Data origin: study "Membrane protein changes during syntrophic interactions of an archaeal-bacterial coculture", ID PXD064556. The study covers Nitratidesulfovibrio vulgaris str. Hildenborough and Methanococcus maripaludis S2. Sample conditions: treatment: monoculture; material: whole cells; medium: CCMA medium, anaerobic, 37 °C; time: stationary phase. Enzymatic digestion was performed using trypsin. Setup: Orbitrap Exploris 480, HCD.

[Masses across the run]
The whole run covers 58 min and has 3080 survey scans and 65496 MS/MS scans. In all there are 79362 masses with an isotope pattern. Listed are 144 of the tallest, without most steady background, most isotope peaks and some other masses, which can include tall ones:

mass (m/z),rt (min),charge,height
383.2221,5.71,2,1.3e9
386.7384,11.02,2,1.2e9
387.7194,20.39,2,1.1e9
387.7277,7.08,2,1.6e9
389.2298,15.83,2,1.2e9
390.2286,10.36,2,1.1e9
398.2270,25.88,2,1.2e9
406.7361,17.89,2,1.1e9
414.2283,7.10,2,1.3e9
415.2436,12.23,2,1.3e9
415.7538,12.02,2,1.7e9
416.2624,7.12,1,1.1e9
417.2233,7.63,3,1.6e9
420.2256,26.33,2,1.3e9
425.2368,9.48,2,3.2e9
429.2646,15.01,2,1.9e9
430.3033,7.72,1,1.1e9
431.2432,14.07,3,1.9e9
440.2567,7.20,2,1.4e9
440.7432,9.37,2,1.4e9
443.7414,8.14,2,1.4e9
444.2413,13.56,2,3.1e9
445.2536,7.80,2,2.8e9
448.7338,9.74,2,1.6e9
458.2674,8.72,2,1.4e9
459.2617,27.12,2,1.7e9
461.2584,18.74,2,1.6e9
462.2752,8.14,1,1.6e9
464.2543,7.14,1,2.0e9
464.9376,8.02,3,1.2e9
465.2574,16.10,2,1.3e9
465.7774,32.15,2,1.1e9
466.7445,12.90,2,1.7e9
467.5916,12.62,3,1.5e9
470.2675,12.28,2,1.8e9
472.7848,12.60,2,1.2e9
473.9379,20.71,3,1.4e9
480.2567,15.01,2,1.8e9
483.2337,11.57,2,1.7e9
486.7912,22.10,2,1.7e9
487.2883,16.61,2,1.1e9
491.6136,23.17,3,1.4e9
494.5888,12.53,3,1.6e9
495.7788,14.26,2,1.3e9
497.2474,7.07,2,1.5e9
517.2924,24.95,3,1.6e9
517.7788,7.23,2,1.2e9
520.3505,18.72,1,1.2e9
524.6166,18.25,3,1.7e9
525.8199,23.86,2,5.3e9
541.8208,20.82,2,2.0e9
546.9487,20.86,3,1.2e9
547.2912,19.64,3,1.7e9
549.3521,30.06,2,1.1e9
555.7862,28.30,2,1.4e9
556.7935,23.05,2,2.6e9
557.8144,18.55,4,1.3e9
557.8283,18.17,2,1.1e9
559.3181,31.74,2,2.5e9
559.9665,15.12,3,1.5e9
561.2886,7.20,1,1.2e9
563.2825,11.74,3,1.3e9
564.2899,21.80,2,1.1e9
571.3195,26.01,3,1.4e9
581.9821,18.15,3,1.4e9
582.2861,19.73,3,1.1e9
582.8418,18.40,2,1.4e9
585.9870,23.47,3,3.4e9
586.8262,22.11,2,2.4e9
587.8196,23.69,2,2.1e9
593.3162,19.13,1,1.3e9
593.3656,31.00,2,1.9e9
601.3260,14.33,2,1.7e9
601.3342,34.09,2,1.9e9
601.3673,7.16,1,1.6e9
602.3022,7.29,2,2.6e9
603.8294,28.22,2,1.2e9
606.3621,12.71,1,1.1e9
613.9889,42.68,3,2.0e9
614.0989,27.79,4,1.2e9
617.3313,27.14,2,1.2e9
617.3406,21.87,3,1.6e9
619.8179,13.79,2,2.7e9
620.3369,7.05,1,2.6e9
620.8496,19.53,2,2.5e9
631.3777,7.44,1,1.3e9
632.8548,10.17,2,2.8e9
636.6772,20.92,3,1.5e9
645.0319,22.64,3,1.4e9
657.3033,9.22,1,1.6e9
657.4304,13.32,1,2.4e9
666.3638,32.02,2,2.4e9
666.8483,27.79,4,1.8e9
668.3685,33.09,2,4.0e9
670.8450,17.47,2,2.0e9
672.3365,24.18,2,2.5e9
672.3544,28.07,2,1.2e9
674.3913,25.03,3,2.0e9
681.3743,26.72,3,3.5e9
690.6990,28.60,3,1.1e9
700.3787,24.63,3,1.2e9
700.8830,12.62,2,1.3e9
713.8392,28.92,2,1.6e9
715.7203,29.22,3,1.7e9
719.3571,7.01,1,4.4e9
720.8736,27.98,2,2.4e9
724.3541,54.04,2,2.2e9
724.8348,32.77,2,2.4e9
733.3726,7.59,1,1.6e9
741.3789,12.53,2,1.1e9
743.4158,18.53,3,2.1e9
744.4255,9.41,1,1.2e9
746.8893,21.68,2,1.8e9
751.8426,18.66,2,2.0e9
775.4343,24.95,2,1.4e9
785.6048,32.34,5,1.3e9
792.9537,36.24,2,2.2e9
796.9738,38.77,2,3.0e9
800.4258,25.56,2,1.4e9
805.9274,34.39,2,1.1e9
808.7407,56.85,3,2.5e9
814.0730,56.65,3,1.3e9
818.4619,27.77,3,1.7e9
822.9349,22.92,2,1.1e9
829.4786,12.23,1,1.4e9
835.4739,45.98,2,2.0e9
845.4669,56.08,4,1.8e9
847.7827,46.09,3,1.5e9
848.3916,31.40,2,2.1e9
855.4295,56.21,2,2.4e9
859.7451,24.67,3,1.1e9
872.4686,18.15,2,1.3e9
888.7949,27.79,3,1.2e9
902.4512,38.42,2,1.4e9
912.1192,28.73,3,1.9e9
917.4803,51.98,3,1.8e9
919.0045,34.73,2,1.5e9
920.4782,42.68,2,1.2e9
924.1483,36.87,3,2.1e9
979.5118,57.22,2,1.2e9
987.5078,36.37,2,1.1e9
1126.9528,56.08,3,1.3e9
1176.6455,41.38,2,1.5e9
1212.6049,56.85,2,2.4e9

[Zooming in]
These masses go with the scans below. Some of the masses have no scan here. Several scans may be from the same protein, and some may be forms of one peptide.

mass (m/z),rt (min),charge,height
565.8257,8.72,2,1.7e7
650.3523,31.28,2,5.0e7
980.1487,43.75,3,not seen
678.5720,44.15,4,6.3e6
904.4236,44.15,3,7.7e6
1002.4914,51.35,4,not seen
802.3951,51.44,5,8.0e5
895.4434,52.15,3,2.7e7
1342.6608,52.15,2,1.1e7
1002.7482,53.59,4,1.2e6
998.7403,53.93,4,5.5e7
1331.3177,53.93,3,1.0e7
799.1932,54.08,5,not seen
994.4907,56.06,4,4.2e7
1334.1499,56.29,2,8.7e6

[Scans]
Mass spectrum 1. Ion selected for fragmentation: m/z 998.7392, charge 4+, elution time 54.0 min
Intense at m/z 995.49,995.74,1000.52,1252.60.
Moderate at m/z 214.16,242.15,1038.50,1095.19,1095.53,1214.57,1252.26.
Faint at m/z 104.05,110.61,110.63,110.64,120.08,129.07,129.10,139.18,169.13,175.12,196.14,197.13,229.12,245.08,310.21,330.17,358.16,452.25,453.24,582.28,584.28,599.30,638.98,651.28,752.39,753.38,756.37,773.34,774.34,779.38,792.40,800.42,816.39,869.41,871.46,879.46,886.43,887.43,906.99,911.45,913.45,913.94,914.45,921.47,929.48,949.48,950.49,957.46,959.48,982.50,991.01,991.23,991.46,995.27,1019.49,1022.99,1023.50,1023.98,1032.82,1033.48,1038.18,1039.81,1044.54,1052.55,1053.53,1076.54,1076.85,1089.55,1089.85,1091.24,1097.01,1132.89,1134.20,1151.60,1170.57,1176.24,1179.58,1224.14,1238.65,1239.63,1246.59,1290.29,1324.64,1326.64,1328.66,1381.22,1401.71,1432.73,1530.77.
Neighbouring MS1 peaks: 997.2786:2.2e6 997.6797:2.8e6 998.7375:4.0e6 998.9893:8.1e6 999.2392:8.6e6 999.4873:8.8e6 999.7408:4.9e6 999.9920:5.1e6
Leading candidate: QILDELGIGGERLEMFFMSGADAGKFTEAVKEMTDR
Assignment confidence: 0.90
Close rivals: n/a
Identified fragments:
ion	m/z
imm. M	104.05
imm. F	120.08
y_1+	175.12
a_2+	214.16
b_2+	242.15
b_4-H2O+	452.25
b_4-NH3+	453.24
b_5-NH3+	582.28
b_5+	599.30
y_5+	651.28
b_7-NH3+	752.39
y_13++	756.37
y_6+	779.38
y_17++	913.45
y_8+	949.48
y_10+	1179.58
b_25-H2O++	1324.64
y_11+	1326.64

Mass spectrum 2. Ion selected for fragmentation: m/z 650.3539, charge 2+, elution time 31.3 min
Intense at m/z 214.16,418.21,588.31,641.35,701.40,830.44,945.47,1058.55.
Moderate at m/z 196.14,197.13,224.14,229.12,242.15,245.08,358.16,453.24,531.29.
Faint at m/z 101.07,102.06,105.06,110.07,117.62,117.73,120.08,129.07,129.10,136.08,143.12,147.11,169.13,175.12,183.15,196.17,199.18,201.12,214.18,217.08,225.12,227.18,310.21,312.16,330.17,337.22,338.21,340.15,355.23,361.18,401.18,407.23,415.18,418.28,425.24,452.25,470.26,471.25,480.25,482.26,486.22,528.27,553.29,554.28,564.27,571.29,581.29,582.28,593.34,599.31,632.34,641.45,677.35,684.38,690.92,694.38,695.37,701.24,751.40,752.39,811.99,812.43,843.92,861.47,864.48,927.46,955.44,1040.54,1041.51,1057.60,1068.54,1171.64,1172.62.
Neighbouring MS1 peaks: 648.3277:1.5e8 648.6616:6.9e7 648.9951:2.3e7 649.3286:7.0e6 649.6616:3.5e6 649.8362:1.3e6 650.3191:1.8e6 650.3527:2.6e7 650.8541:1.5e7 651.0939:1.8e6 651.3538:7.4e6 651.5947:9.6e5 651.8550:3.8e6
Relative to scan 1, this peptide measures about 2692.23 Da lighter. The peaks in common include that scan's b_2+, b_5+ and y_1+.
Leading candidate: QILDELGIGGER
Assignment confidence: 0.99
Close rivals: n/a
Identified fragments:
ion	m/z
a_1+	101.07
imm. E	102.06
y_1+	175.12
IL-CO internal	199.18
LD-CO internal	201.12
a_2+	214.16
DE-CO internal	217.08
b_2-H2O+	224.14
b_2-NH3+	225.12
IL internal	227.18
LD internal	229.12
b_2+	242.15
DE internal	245.08
b_3-H2O+	337.22
b_3-NH3+	338.21
LDE-H2O internal	340.15
b_3+	355.23
LDE internal	358.16
y_3+	361.18
y_4-NH3+	401.18
DELG internal	415.18
y_4+	418.21
b_4-H2O+	452.25
b_4-NH3+	453.24
b_4+	470.26
ILDE internal	471.25
y_5+	531.29
y_6-NH3+	571.29
b_5-H2O+	581.29
b_5-NH3+	582.28
y_6+	588.31
b_5+	599.31
p-H2O++	641.35
b_6-H2O+	694.38
b_6-NH3+	695.37
y_7+	701.40
b_7-H2O+	751.40
b_7-NH3+	752.39
y_8-H2O+	812.43
y_8+	830.44
b_8-H2O+	864.48
y_9-H2O+	927.46
y_9+	945.47
y_10-H2O+	1040.54
y_10-NH3+	1041.51
y_10+	1058.55
y_11+	1171.64

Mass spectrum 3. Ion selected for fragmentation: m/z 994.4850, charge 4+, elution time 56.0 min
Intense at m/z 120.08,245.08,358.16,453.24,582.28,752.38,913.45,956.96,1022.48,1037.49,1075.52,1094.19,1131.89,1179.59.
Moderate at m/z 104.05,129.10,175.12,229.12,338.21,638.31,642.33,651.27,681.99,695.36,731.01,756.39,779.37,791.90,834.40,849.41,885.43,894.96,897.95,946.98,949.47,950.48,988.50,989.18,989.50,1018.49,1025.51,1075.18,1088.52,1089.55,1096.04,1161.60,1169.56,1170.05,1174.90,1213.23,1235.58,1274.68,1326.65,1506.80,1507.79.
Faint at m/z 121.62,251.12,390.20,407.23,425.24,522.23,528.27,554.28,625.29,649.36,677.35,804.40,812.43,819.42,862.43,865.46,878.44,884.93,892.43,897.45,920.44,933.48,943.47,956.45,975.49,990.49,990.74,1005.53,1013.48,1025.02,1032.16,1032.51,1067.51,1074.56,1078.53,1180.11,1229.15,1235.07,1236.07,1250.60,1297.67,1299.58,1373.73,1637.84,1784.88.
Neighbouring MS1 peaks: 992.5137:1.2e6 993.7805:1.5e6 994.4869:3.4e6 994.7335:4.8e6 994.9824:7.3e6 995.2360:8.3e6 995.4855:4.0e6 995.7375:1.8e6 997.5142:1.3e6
Against scan 1, the neutral mass is about 17.02 Da lighter. Recurring here: that scan's y_1+, y_5+, y_6+, y_8+, y_10+, y_11+, y_13++ and y_17++. Shifted by that mass: scan 1's b_5+ to 582.28.
Leading candidate: [-17.0265]-QILDELGIGGERLEMFFMSGADAGKFTEAVKEMTDR
Assignment confidence: 0.99
Close rivals: n/a
Identified fragments:
ion	m/z
imm. M	104.05
imm. F	120.08
y_1+	175.12
LD internal	229.12
DE internal	245.08
b_3+	338.21
LDE internal	358.16
a_4+	425.24
b_4+	453.24
y_4+	522.23
y_14+++	528.27
a_5+	554.28
b_5+	582.28
y_18+++	638.31
y_5+	651.27
b_6-H2O+	677.35
y_19+++	681.99
b_6+	695.36
y_20+++	731.01
b_7+	752.38
y_13++	756.39
y_6+	779.37
y_14++	791.90
b_15++	819.42
y_15++	849.41
b_8+	865.46
y_7+	878.44
y_16++	884.93
y_17++	913.45
y_8+	949.47
y_25+++	956.45
y_18++	956.96
y_19-H2O++	1013.48
y_27+++	1018.49
y_19++	1022.48
y_28+++	1037.49
y_29+++	1075.18
b_19++	1075.52
y_9+	1078.53
y_30+++	1094.19
y_31+++	1131.89
y_21++	1169.56
y_32+++	1174.90
y_10+	1179.59
y_33+++	1213.23
y_22++	1235.07
y_23++	1299.58
y_11+	1326.65
b_14+	1506.80
b_15+	1637.84
b_16+	1784.88

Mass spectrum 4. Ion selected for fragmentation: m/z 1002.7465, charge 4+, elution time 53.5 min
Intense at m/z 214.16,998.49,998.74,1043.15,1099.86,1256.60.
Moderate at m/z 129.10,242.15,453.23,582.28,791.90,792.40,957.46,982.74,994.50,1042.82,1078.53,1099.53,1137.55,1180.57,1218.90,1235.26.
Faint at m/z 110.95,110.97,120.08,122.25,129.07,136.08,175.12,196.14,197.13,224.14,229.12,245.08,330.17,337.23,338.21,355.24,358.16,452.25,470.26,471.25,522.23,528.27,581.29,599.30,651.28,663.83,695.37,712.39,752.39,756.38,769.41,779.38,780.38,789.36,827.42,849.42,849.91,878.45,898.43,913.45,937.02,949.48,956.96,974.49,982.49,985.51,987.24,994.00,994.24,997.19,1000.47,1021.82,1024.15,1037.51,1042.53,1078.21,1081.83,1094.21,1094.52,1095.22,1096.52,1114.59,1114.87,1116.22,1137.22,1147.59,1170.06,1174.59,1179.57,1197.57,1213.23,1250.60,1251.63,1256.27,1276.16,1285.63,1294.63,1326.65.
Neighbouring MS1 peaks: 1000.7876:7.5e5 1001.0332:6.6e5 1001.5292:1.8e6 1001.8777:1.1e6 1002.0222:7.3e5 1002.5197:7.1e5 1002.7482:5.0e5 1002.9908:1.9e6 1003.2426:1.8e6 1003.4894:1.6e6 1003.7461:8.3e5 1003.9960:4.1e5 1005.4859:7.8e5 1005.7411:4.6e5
Compared with scan 1, this peptide measures about 16.03 Da heavier. Shared peaks include that scan's y_1+, y_5+, y_6+, y_8+, y_10+, y_11+, y_13++ and y_17++.
Leading candidate: QILDELGIGGERLEM[+15.9949]FFMSGADAGKFTEAVKEMTDR
Assignment confidence: 0.50
Close rivals: QILDELGIGGERLEMFFM[+15.9949]SGADAGKFTEAVKEMTDR (confidence 0.40)
Identified fragments for the first candidate:
ion	m/z
imm. F	120.08
y_1+	175.12
a_2+	214.16
b_2-H2O+	224.14
b_2+	242.15
b_3-H2O+	337.23
b_3-NH3+	338.21
b_3+	355.24
LDE internal	358.16
b_4-H2O+	452.25
b_4-NH3+	453.23
b_4+	470.26
ILDE internal	471.25
y_4+	522.23
y_14+++	528.27
b_5-H2O+	581.29
b_5-NH3+	582.28
b_5+	599.30
y_5+	651.28
y_11++	663.83
b_6-NH3+	695.37
b_6+	712.39
b_7-NH3+	752.39
y_13++	756.38
b_7+	769.41
y_6+	779.38
y_14++	791.90
y_14++ iso1	792.40
b_15-NH3++	827.42
y_15++	849.42
y_15++ iso1	849.91
y_7+	878.45
y_17++	913.45
y_8+	949.48
y_18++	956.96
b_17-NH3++	974.49
p-NH3++++	998.49
p-NH3++++ iso1	998.74
y_28+++	1042.82
y_28+++ iso1	1043.15
y_9+	1078.53
y_30+++	1099.53
y_31+++	1137.22
y_10+	1179.57
y_34+++	1256.27
y_11+	1326.65

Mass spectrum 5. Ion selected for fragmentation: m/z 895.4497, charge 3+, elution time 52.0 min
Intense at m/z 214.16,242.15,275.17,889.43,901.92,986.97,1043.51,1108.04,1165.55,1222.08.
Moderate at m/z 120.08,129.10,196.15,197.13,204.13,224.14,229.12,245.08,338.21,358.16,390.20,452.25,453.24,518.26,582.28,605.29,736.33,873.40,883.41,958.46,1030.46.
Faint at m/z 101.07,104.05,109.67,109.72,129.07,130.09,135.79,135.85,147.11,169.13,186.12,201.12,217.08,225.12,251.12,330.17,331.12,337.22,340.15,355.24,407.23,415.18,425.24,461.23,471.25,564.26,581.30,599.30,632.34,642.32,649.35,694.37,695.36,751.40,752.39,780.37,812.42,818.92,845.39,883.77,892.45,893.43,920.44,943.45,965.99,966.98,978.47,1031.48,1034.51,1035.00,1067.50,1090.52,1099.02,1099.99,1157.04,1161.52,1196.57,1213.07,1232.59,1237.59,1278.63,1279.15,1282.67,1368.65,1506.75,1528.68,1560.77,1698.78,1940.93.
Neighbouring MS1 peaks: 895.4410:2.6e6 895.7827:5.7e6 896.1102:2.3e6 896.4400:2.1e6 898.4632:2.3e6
Compared with scan 2, the neutral mass is about 1384.63 Da heavier. Recurring here: that scan's b_2+, b_3+ and b_5+.
Leading candidate: QILDELGIGGERLEMFFMSGADAGK
Assignment confidence: 0.90
Close rivals: n/a
Identified fragments:
ion	m/z
a_1+	101.07
imm. M	104.05
imm. F	120.08
GA internal	129.07
y_1-H2O+	129.10
y_1-NH3+	130.09
y_1+	147.11
y_2-H2O+	186.12
LD-CO internal	201.12
y_2+	204.13
a_2+	214.16
DE-CO internal	217.08
b_2-H2O+	224.14
b_2-NH3+	225.12
LD internal	229.12
b_2+	242.15
DE internal	245.08
y_6-NH3++	251.12
y_3+	275.17
SGAD internal	331.12
b_3-H2O+	337.22
b_3-NH3+	338.21
LDE-H2O internal	340.15
b_3+	355.24
LDE internal	358.16
y_4+	390.20
DELG internal	415.18
b_4-H2O+	452.25
b_4-NH3+	453.24
y_5+	461.23
ILDE internal	471.25
y_6+	518.26
b_5-H2O+	581.30
b_5-NH3+	582.28
b_5+	599.30
y_7+	605.29
b_12-H2O++	632.34
b_6-H2O+	694.37
b_6-NH3+	695.36
y_8+	736.33
b_7-H2O+	751.40
b_7-NH3+	752.39
y_14++	780.37
b_15-H2O++	818.92
y_16++	873.40
y_9+	883.41
p-H2O+++	889.43
b_16-H2O++	892.45
y_17++	901.92
y_18++	958.46
b_17-H2O++	965.99
y_19-NH3++	978.47
y_19++	986.97
y_10+	1030.46
y_20-H2O++	1034.51
y_20-NH3++	1035.00
y_20++	1043.51
y_21-H2O++	1099.02
y_21++	1108.04
y_22-NH3++	1157.04
y_11+	1161.52
y_22++	1165.55
b_22-H2O++	1196.57
y_23-H2O++	1213.07
y_23++	1222.08
b_23-NH3++	1232.59
y_24++	1278.63

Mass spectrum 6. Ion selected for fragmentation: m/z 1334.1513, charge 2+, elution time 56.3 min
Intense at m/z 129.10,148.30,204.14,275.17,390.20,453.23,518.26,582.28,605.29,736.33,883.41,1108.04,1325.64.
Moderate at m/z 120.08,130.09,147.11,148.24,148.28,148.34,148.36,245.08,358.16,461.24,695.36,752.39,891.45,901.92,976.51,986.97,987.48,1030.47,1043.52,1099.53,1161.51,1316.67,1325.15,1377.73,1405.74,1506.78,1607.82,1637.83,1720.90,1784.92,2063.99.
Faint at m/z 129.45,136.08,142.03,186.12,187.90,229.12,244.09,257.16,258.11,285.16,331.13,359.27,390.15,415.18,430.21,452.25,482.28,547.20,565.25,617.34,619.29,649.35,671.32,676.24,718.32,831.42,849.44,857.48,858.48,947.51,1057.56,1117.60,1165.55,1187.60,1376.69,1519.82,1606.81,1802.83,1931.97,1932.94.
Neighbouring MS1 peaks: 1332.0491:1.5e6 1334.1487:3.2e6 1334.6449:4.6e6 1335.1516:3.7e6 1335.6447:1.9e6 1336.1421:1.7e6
Compared with scan 5, the neutral mass is about 17.04 Da lighter. The peaks in common include that scan's y_9+, y_10+, y_11+, y_17++, y_19++, y_20++, y_21++ and y_22++. Moved by the same mass: that scan's b_5+ to 582.28.
Leading candidate: [-17.0265]-QILDELGIGGERLEMFFMSGADAGK
Assignment confidence: 0.99
Close rivals: n/a
Identified fragments:
ion	m/z
imm. F	120.08
y_1-H2O+	129.10
y_1-NH3+	130.09
y_1+	147.11
y_2-H2O+	186.12
y_2+	204.14
LD internal	229.12
GGE internal	244.09
DE internal	245.08
y_3-H2O+	257.16
y_3+	275.17
GIGG internal	285.16
SGAD internal	331.13
LDE internal	358.16
y_4+	390.20
DELG internal	415.18
b_4+	453.23
y_5+	461.24
y_6+	518.26
b_5-NH3+	565.25
b_5+	582.28
y_7+	605.29
b_6+	695.36
y_8-H2O+	718.32
y_8+	736.33
b_7+	752.39
y_9+	883.41
y_17++	901.92
y_19++	986.97
y_19++ iso1	987.48
y_10+	1030.47
y_20++	1043.52
y_21-NH3++	1099.53
y_21++	1108.04
y_11+	1161.51
y_22++	1165.55
p-H2O++	1325.15
p-NH3++	1325.64
b_13+	1377.73
b_14+	1506.78
b_15+	1637.83
b_16+	1784.92
y_17+	1802.83
b_17+	1931.97

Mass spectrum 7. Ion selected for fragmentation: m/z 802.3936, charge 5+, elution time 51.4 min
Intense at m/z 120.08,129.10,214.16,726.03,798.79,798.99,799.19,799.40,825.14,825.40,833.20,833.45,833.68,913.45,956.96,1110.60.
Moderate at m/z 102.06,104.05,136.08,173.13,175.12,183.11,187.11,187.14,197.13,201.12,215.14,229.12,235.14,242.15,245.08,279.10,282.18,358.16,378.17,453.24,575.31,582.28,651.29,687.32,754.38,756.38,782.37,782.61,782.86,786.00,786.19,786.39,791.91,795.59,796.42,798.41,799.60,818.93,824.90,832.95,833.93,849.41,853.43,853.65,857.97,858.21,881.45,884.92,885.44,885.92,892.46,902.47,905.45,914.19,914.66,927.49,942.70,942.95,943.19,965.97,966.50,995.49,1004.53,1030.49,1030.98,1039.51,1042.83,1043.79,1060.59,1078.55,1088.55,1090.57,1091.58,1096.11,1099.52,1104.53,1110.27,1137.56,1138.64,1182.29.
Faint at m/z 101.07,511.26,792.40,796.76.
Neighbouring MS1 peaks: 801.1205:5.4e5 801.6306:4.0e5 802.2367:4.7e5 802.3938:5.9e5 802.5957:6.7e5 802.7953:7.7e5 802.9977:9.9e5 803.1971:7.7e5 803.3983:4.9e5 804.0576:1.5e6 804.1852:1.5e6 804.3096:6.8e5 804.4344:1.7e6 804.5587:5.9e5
Compared with scan 1, this peptide measures about 16.00 Da heavier. The peaks in common include that scan's b_2+, y_1+, y_5+, y_13++ and y_17++.
Leading candidate: QILDELGIGGERLEMFFM[+15.9949]SGADAGKFTEAVKEMTDR
Assignment confidence: 0.70
Close rivals: QILDELGIGGERLEM[+15.9949]FFMSGADAGKFTEAVKEMTDR (confidence 0.20)
Identified fragments for the first candidate:
ion	m/z
a_1+	101.07
imm. E	102.06
imm. M	104.05
imm. F	120.08
y_1+	175.12
a_2+	214.16
b_2+	242.15
LDE internal	358.16
FTE internal	378.17
b_4-NH3+	453.24
b_5-NH3+	582.28
y_5+	651.29
y_19+++	687.32
y_13++	756.38
y_14++	791.91
p-H2O^5	798.79
p-NH3^5	798.99
p-NH3^5 iso1	799.19
p-NH3^5 iso2	799.40
p-NH3^5 iso3	799.60
b_15-H2O++	818.93
y_15++	849.41
y_16++	884.92
b_16-H2O++	892.46
y_17++	913.45
y_18++	956.96
b_17-H2O++	965.97
b_17-NH3++	966.50
y_19++	1030.49
b_18-H2O++	1039.51
y_28+++	1042.83
y_30+++	1099.52

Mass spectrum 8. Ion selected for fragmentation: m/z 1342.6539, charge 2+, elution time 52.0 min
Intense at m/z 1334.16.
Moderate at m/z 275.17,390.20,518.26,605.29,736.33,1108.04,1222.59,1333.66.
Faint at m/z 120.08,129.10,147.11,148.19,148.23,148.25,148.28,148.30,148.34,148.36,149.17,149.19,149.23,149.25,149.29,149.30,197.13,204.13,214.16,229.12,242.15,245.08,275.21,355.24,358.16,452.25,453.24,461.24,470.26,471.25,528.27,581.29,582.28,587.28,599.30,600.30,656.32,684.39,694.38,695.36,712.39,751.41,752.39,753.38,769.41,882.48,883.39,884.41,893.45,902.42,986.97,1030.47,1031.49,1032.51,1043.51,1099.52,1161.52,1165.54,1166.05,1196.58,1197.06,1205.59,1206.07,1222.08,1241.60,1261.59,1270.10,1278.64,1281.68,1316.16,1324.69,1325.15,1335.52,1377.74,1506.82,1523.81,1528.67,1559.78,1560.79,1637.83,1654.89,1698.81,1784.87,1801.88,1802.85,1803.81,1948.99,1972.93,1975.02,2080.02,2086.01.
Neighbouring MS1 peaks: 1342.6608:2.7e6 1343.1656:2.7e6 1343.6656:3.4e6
The same neutral mass as scan 5, at another charge and at about the same time. Recurring here: that scan's y_10+, y_11+, y_19++, y_20++, y_21++, y_22++, y_23++ and y_24++.
Leading candidate: QILDELGIGGERLEMFFMSGADAGK
Assignment confidence: 0.90
Close rivals: n/a
Identified fragments:
ion	m/z
imm. F	120.08
y_1-H2O+	129.10
y_1+	147.11
y_2+	204.13
a_2+	214.16
LD internal	229.12
b_2+	242.15
DE internal	245.08
y_3+	275.17
b_3+	355.24
LDE internal	358.16
y_4+	390.20
b_4-H2O+	452.25
b_4-NH3+	453.24
y_5+	461.24
b_4+	470.26
ILDE internal	471.25
y_6+	518.26
b_5-H2O+	581.29
b_5-NH3+	582.28
y_7-H2O+	587.28
b_5+	599.30
y_7+	605.29
a_6+	684.39
b_6-H2O+	694.38
b_6-NH3+	695.36
b_6+	712.39
y_8+	736.33
b_7-H2O+	751.41
b_7-NH3+	752.39
b_7+	769.41
b_8+	882.48
y_9+	883.39
y_19++	986.97
y_10+	1030.47
y_20++	1043.51
y_21-NH3++	1099.52
y_21++	1108.04
y_11+	1161.52
y_22++	1165.54
b_22-H2O++	1196.58
b_22-NH3++	1197.06
b_22++	1205.59
y_23++	1222.08
y_24-NH3++	1270.10
y_24++	1278.64
b_12+	1281.68
p-H2O++	1333.66
p-NH3++	1334.16
b_13-NH3+	1377.74
b_14+	1523.81
b_15-NH3+	1637.83
b_16-NH3+	1784.87
b_16+	1801.88
y_17+	1802.85
b_17+	1948.99
y_19+	1972.93
b_18+	2080.02
y_20+	2086.01

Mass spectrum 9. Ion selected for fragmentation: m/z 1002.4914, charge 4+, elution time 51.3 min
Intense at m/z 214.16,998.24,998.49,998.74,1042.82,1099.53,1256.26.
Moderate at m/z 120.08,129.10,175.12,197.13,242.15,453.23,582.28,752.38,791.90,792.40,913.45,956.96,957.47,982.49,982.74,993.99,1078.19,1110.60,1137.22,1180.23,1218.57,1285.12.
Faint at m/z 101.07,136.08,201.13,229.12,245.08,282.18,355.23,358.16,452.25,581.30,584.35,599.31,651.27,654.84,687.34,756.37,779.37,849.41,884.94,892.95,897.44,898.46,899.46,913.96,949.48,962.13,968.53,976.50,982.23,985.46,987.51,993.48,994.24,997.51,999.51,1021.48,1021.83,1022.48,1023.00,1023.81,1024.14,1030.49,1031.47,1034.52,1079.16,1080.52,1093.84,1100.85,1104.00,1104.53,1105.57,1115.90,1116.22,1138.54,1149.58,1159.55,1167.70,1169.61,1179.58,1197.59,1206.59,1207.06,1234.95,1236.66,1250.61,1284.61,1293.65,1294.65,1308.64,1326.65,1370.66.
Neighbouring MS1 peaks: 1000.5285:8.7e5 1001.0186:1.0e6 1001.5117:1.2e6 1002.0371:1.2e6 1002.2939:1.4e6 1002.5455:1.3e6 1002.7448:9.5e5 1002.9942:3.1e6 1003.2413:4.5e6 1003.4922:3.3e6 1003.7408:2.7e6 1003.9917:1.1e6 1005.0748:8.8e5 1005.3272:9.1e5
Compared with scan 3, the neutral mass is about 32.03 Da heavier. The peaks in common include scan 3's y_10+, y_11+, y_13++, y_14++, y_15++, y_16++, y_17++ and y_18++.
Leading candidate: [-17.0265]-QILDELGIGGERLEM[+15.9949]FFM[+15.9949]SGADAGKFTEAVKEMTDR
Assignment confidence: 0.90
Close rivals: n/a
Identified fragments:
ion	m/z
imm. Q	101.07
imm. F	120.08
y_1+	175.12
a_2+	197.13
LDE internal	358.16
b_4+	453.23
b_5+	582.28
y_5+	651.27
b_7+	752.38
y_13++	756.37
y_6+	779.37
y_14++	791.90
y_15++	849.41
y_16++	884.94
y_17++	913.45
y_8+	949.48
y_18++	956.96
p-NH3++++	998.24
p-NH3++++ iso1	998.49
p-NH3++++ iso2	998.74
y_19-H2O++	1021.48
y_19++	1030.49
y_20++	1104.00
y_10+	1179.58
y_11-H2O+	1308.64
y_11+	1326.65

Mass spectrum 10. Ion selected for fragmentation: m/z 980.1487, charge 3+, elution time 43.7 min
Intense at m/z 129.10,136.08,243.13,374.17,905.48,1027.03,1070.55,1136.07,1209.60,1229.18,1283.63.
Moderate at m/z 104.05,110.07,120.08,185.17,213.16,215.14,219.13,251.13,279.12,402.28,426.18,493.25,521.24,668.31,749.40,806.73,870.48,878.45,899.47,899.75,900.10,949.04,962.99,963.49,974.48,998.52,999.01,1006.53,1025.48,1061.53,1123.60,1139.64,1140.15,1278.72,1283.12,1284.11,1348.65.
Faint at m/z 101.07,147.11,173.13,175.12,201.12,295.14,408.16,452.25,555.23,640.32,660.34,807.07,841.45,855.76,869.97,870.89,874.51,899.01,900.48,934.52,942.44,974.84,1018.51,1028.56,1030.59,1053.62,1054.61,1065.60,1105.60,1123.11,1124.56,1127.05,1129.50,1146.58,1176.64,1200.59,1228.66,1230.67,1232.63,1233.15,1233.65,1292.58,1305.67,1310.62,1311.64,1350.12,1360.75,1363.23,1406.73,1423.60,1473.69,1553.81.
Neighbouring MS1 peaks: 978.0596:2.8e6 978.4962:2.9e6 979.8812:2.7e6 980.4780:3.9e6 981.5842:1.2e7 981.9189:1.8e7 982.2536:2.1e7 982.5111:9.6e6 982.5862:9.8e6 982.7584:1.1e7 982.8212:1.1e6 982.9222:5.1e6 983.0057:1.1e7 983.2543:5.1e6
Leading candidate: LEMFFMSGADAGKFTEAVKEMTDRVK
Assignment confidence: 0.99
Close rivals: n/a
Identified fragments:
ion	m/z
imm. M	104.05
imm. F	120.08
y_1-H2O+	129.10
y_1+	147.11
a_2+	215.14
b_2+	243.13
MF internal	279.12
FF internal	295.14
b_3+	374.17
y_3+	402.28
EMF internal	408.16
MFF internal	426.18
a_4+	493.25
b_4+	521.24
a_5+	640.32
b_5+	668.31
y_6+	749.40
y_14++	841.45
y_23+++	855.76
y_15++	869.97
y_7+	878.45
y_16++	905.48
y_17++	962.99
y_17++ iso1	963.49
p-NH3+++	974.48
y_18++	998.52
y_8+	1006.53
y_19-NH3++	1018.51
y_19++	1027.03
y_20-H2O++	1061.53
y_20++	1070.55
y_9+	1105.60
y_21-H2O++	1127.05
y_21++	1136.07
y_10+	1176.64
y_22-H2O++	1200.59
y_22++	1209.60
y_23++	1283.12
y_23++ iso1	1283.63
y_11+	1305.67
y_24++	1348.65
y_12+	1406.73
y_13+	1553.81

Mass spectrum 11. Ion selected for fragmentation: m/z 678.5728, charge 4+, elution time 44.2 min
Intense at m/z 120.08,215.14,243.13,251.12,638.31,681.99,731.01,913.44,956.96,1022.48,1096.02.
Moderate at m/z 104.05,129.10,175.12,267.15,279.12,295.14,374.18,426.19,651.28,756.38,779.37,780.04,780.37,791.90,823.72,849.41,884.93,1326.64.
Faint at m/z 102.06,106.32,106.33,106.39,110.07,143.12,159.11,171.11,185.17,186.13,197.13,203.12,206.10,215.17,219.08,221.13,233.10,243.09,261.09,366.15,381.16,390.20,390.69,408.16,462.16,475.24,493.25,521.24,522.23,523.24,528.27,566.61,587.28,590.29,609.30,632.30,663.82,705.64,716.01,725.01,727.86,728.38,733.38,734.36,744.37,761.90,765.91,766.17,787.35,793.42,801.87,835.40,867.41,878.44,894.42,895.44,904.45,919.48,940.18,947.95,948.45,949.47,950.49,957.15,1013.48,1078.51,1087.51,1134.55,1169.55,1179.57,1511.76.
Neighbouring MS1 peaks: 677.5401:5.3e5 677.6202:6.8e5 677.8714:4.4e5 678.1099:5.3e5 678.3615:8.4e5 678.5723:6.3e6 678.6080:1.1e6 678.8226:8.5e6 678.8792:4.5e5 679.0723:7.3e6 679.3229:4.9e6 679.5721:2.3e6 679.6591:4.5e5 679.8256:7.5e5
Compared with scan 10, the neutral mass is about 227.16 Da lighter. Recurring here: scan 10's b_2+, b_3+ and b_4+. Moved by the same mass: that scan's y_3+ to 175.12 (y_1+ here), y_6+ to 522.23 (y_4+ here), y_7+ to 651.28 (y_5+ here), y_8+ to 779.37 (y_6+ here), y_9+ to 878.44 (y_7+ here).
Leading candidate: LEMFFMSGADAGKFTEAVKEMTDR
Assignment confidence: 0.99
Close rivals: n/a
Identified fragments:
ion	m/z
imm. E	102.06
imm. M	104.05
imm. F	120.08
AV-CO internal	143.12
AV internal	171.11
y_1+	175.12
GK internal	186.13
a_2+	215.14
MS internal	219.08
MT internal	233.10
b_2+	243.13
MF-CO internal	251.12
EM internal	261.09
FF-CO internal	267.15
MF internal	279.12
FF internal	295.14
FMS internal	366.15
b_3+	374.18
y_6++	390.20
EMF internal	408.16
MFF internal	426.19
y_8++	475.24
a_4+	493.25
b_4+	521.24
y_4+	522.23
y_14+++	528.27
y_15+++	566.61
y_10++	590.29
y_17+++	609.30
y_18+++	638.31
y_5+	651.28
y_11++	663.82
y_19+++	681.99
y_12++	727.86
y_20+++	731.01
y_13++	756.38
y_6+	779.37
y_21+++	780.04
y_21+++ iso1	780.37
y_14++	791.90
y_22+++	823.72
y_15++	849.41
y_7+	878.44
y_16++	884.93
y_17-H2O++	904.45
y_17++	913.44
y_18-H2O++	947.95
y_18-NH3++	948.45
y_8+	949.47
y_18++	956.96
y_19-H2O++	1013.48
y_19++	1022.48
y_9+	1078.51
y_20-NH3++	1087.51
y_20++	1096.02
y_21++	1169.55
y_10+	1179.57
y_11+	1326.64
y_13+	1511.76

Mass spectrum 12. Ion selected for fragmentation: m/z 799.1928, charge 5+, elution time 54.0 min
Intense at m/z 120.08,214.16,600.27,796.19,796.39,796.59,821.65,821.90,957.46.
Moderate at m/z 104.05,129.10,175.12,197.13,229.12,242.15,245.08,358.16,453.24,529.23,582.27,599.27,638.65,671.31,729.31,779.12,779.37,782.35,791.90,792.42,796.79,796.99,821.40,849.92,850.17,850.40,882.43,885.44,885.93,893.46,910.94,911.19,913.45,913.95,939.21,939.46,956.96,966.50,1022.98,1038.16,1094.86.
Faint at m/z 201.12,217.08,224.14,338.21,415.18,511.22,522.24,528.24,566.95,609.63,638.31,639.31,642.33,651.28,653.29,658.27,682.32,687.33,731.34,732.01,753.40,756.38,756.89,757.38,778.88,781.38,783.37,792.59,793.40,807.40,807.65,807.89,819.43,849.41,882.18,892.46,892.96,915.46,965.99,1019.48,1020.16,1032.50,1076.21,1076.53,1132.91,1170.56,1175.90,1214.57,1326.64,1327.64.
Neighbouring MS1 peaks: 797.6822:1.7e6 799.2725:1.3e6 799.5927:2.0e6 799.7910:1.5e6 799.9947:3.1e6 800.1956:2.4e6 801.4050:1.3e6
Same neutral mass as scan 1, in a different charge state and at about the same time. Recurring here: scan 1's b_2+, y_1+, y_5+, y_6+, y_11+, y_13++ and y_17++.
Leading candidate: QILDELGIGGERLEMFFMSGADAGKFTEAVKEMTDR
Assignment confidence: 0.90
Close rivals: n/a
Identified fragments:
ion	m/z
imm. M	104.05
imm. F	120.08
y_1+	175.12
a_2+	214.16
b_2-H2O+	224.14
b_2+	242.15
b_3-NH3+	338.21
LDE internal	358.16
DELG internal	415.18
b_4-NH3+	453.24
y_4+	522.24
b_5-NH3+	582.27
y_18+++	638.31
y_18+++ iso1	638.65
y_5+	651.28
b_14-H2O++	753.40
y_13++	756.38
y_13++ iso1	756.89
y_6+	779.37
y_14++	791.90
b_15-NH3++	819.43
y_15++	849.41
b_16-H2O++	892.46
b_16-NH3++	892.96
b_16-NH3++ iso1	893.46
y_17++	913.45
y_18++	956.96
b_17-H2O++	965.99
y_11+	1326.64
y_11+ iso1	1327.64

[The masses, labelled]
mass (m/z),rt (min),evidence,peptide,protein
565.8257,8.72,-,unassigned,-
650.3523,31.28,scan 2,QILDELGIGGER,vhuD
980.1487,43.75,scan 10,LEMFFMSGADAGKFTEAVKEMTDRVK,vhuD
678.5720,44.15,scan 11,LEMFFMSGADAGKFTEAVKEMTDR,vhuD
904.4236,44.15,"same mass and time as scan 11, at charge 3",LEMFFMSGADAGKFTEAVKEMTDR,vhuD
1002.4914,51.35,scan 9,[-17.0265]-QILDELGIGGERLEM[+15.9949]FFM[+15.9949]SGADAGKFTEAVKEMTDR,vhuD
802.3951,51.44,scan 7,QILDELGIGGERLEMFFM[+15.9949]SGADAGKFTEAVKEMTDR (site uncertain),vhuD
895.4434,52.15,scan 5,QILDELGIGGERLEMFFMSGADAGK,vhuD
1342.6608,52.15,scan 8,QILDELGIGGERLEMFFMSGADAGK,vhuD
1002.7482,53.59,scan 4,QILDELGIGGERLEM[+15.9949]FFMSGADAGKFTEAVKEMTDR (site uncertain),vhuD
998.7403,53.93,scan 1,QILDELGIGGERLEMFFMSGADAGKFTEAVKEMTDR,vhuD
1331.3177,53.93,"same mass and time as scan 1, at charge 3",QILDELGIGGERLEMFFMSGADAGKFTEAVKEMTDR,vhuD
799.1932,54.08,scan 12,QILDELGIGGERLEMFFMSGADAGKFTEAVKEMTDR,vhuD
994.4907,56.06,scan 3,[-17.0265]-QILDELGIGGERLEMFFMSGADAGKFTEAVKEMTDR,vhuD
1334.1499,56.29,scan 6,[-17.0265]-QILDELGIGGERLEMFFMSGADAGK,vhuD

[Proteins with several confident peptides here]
- Scans 1, 2, 3, 4, 5, 6, 7, 8, 9, 10, 11 and 12: 5 peptides of F420-non-reducing hydrogenase vhu iron-sulfur subunit D (vhuD, Q6LWL3). These scans cover residues 88-125 of its 134 residues.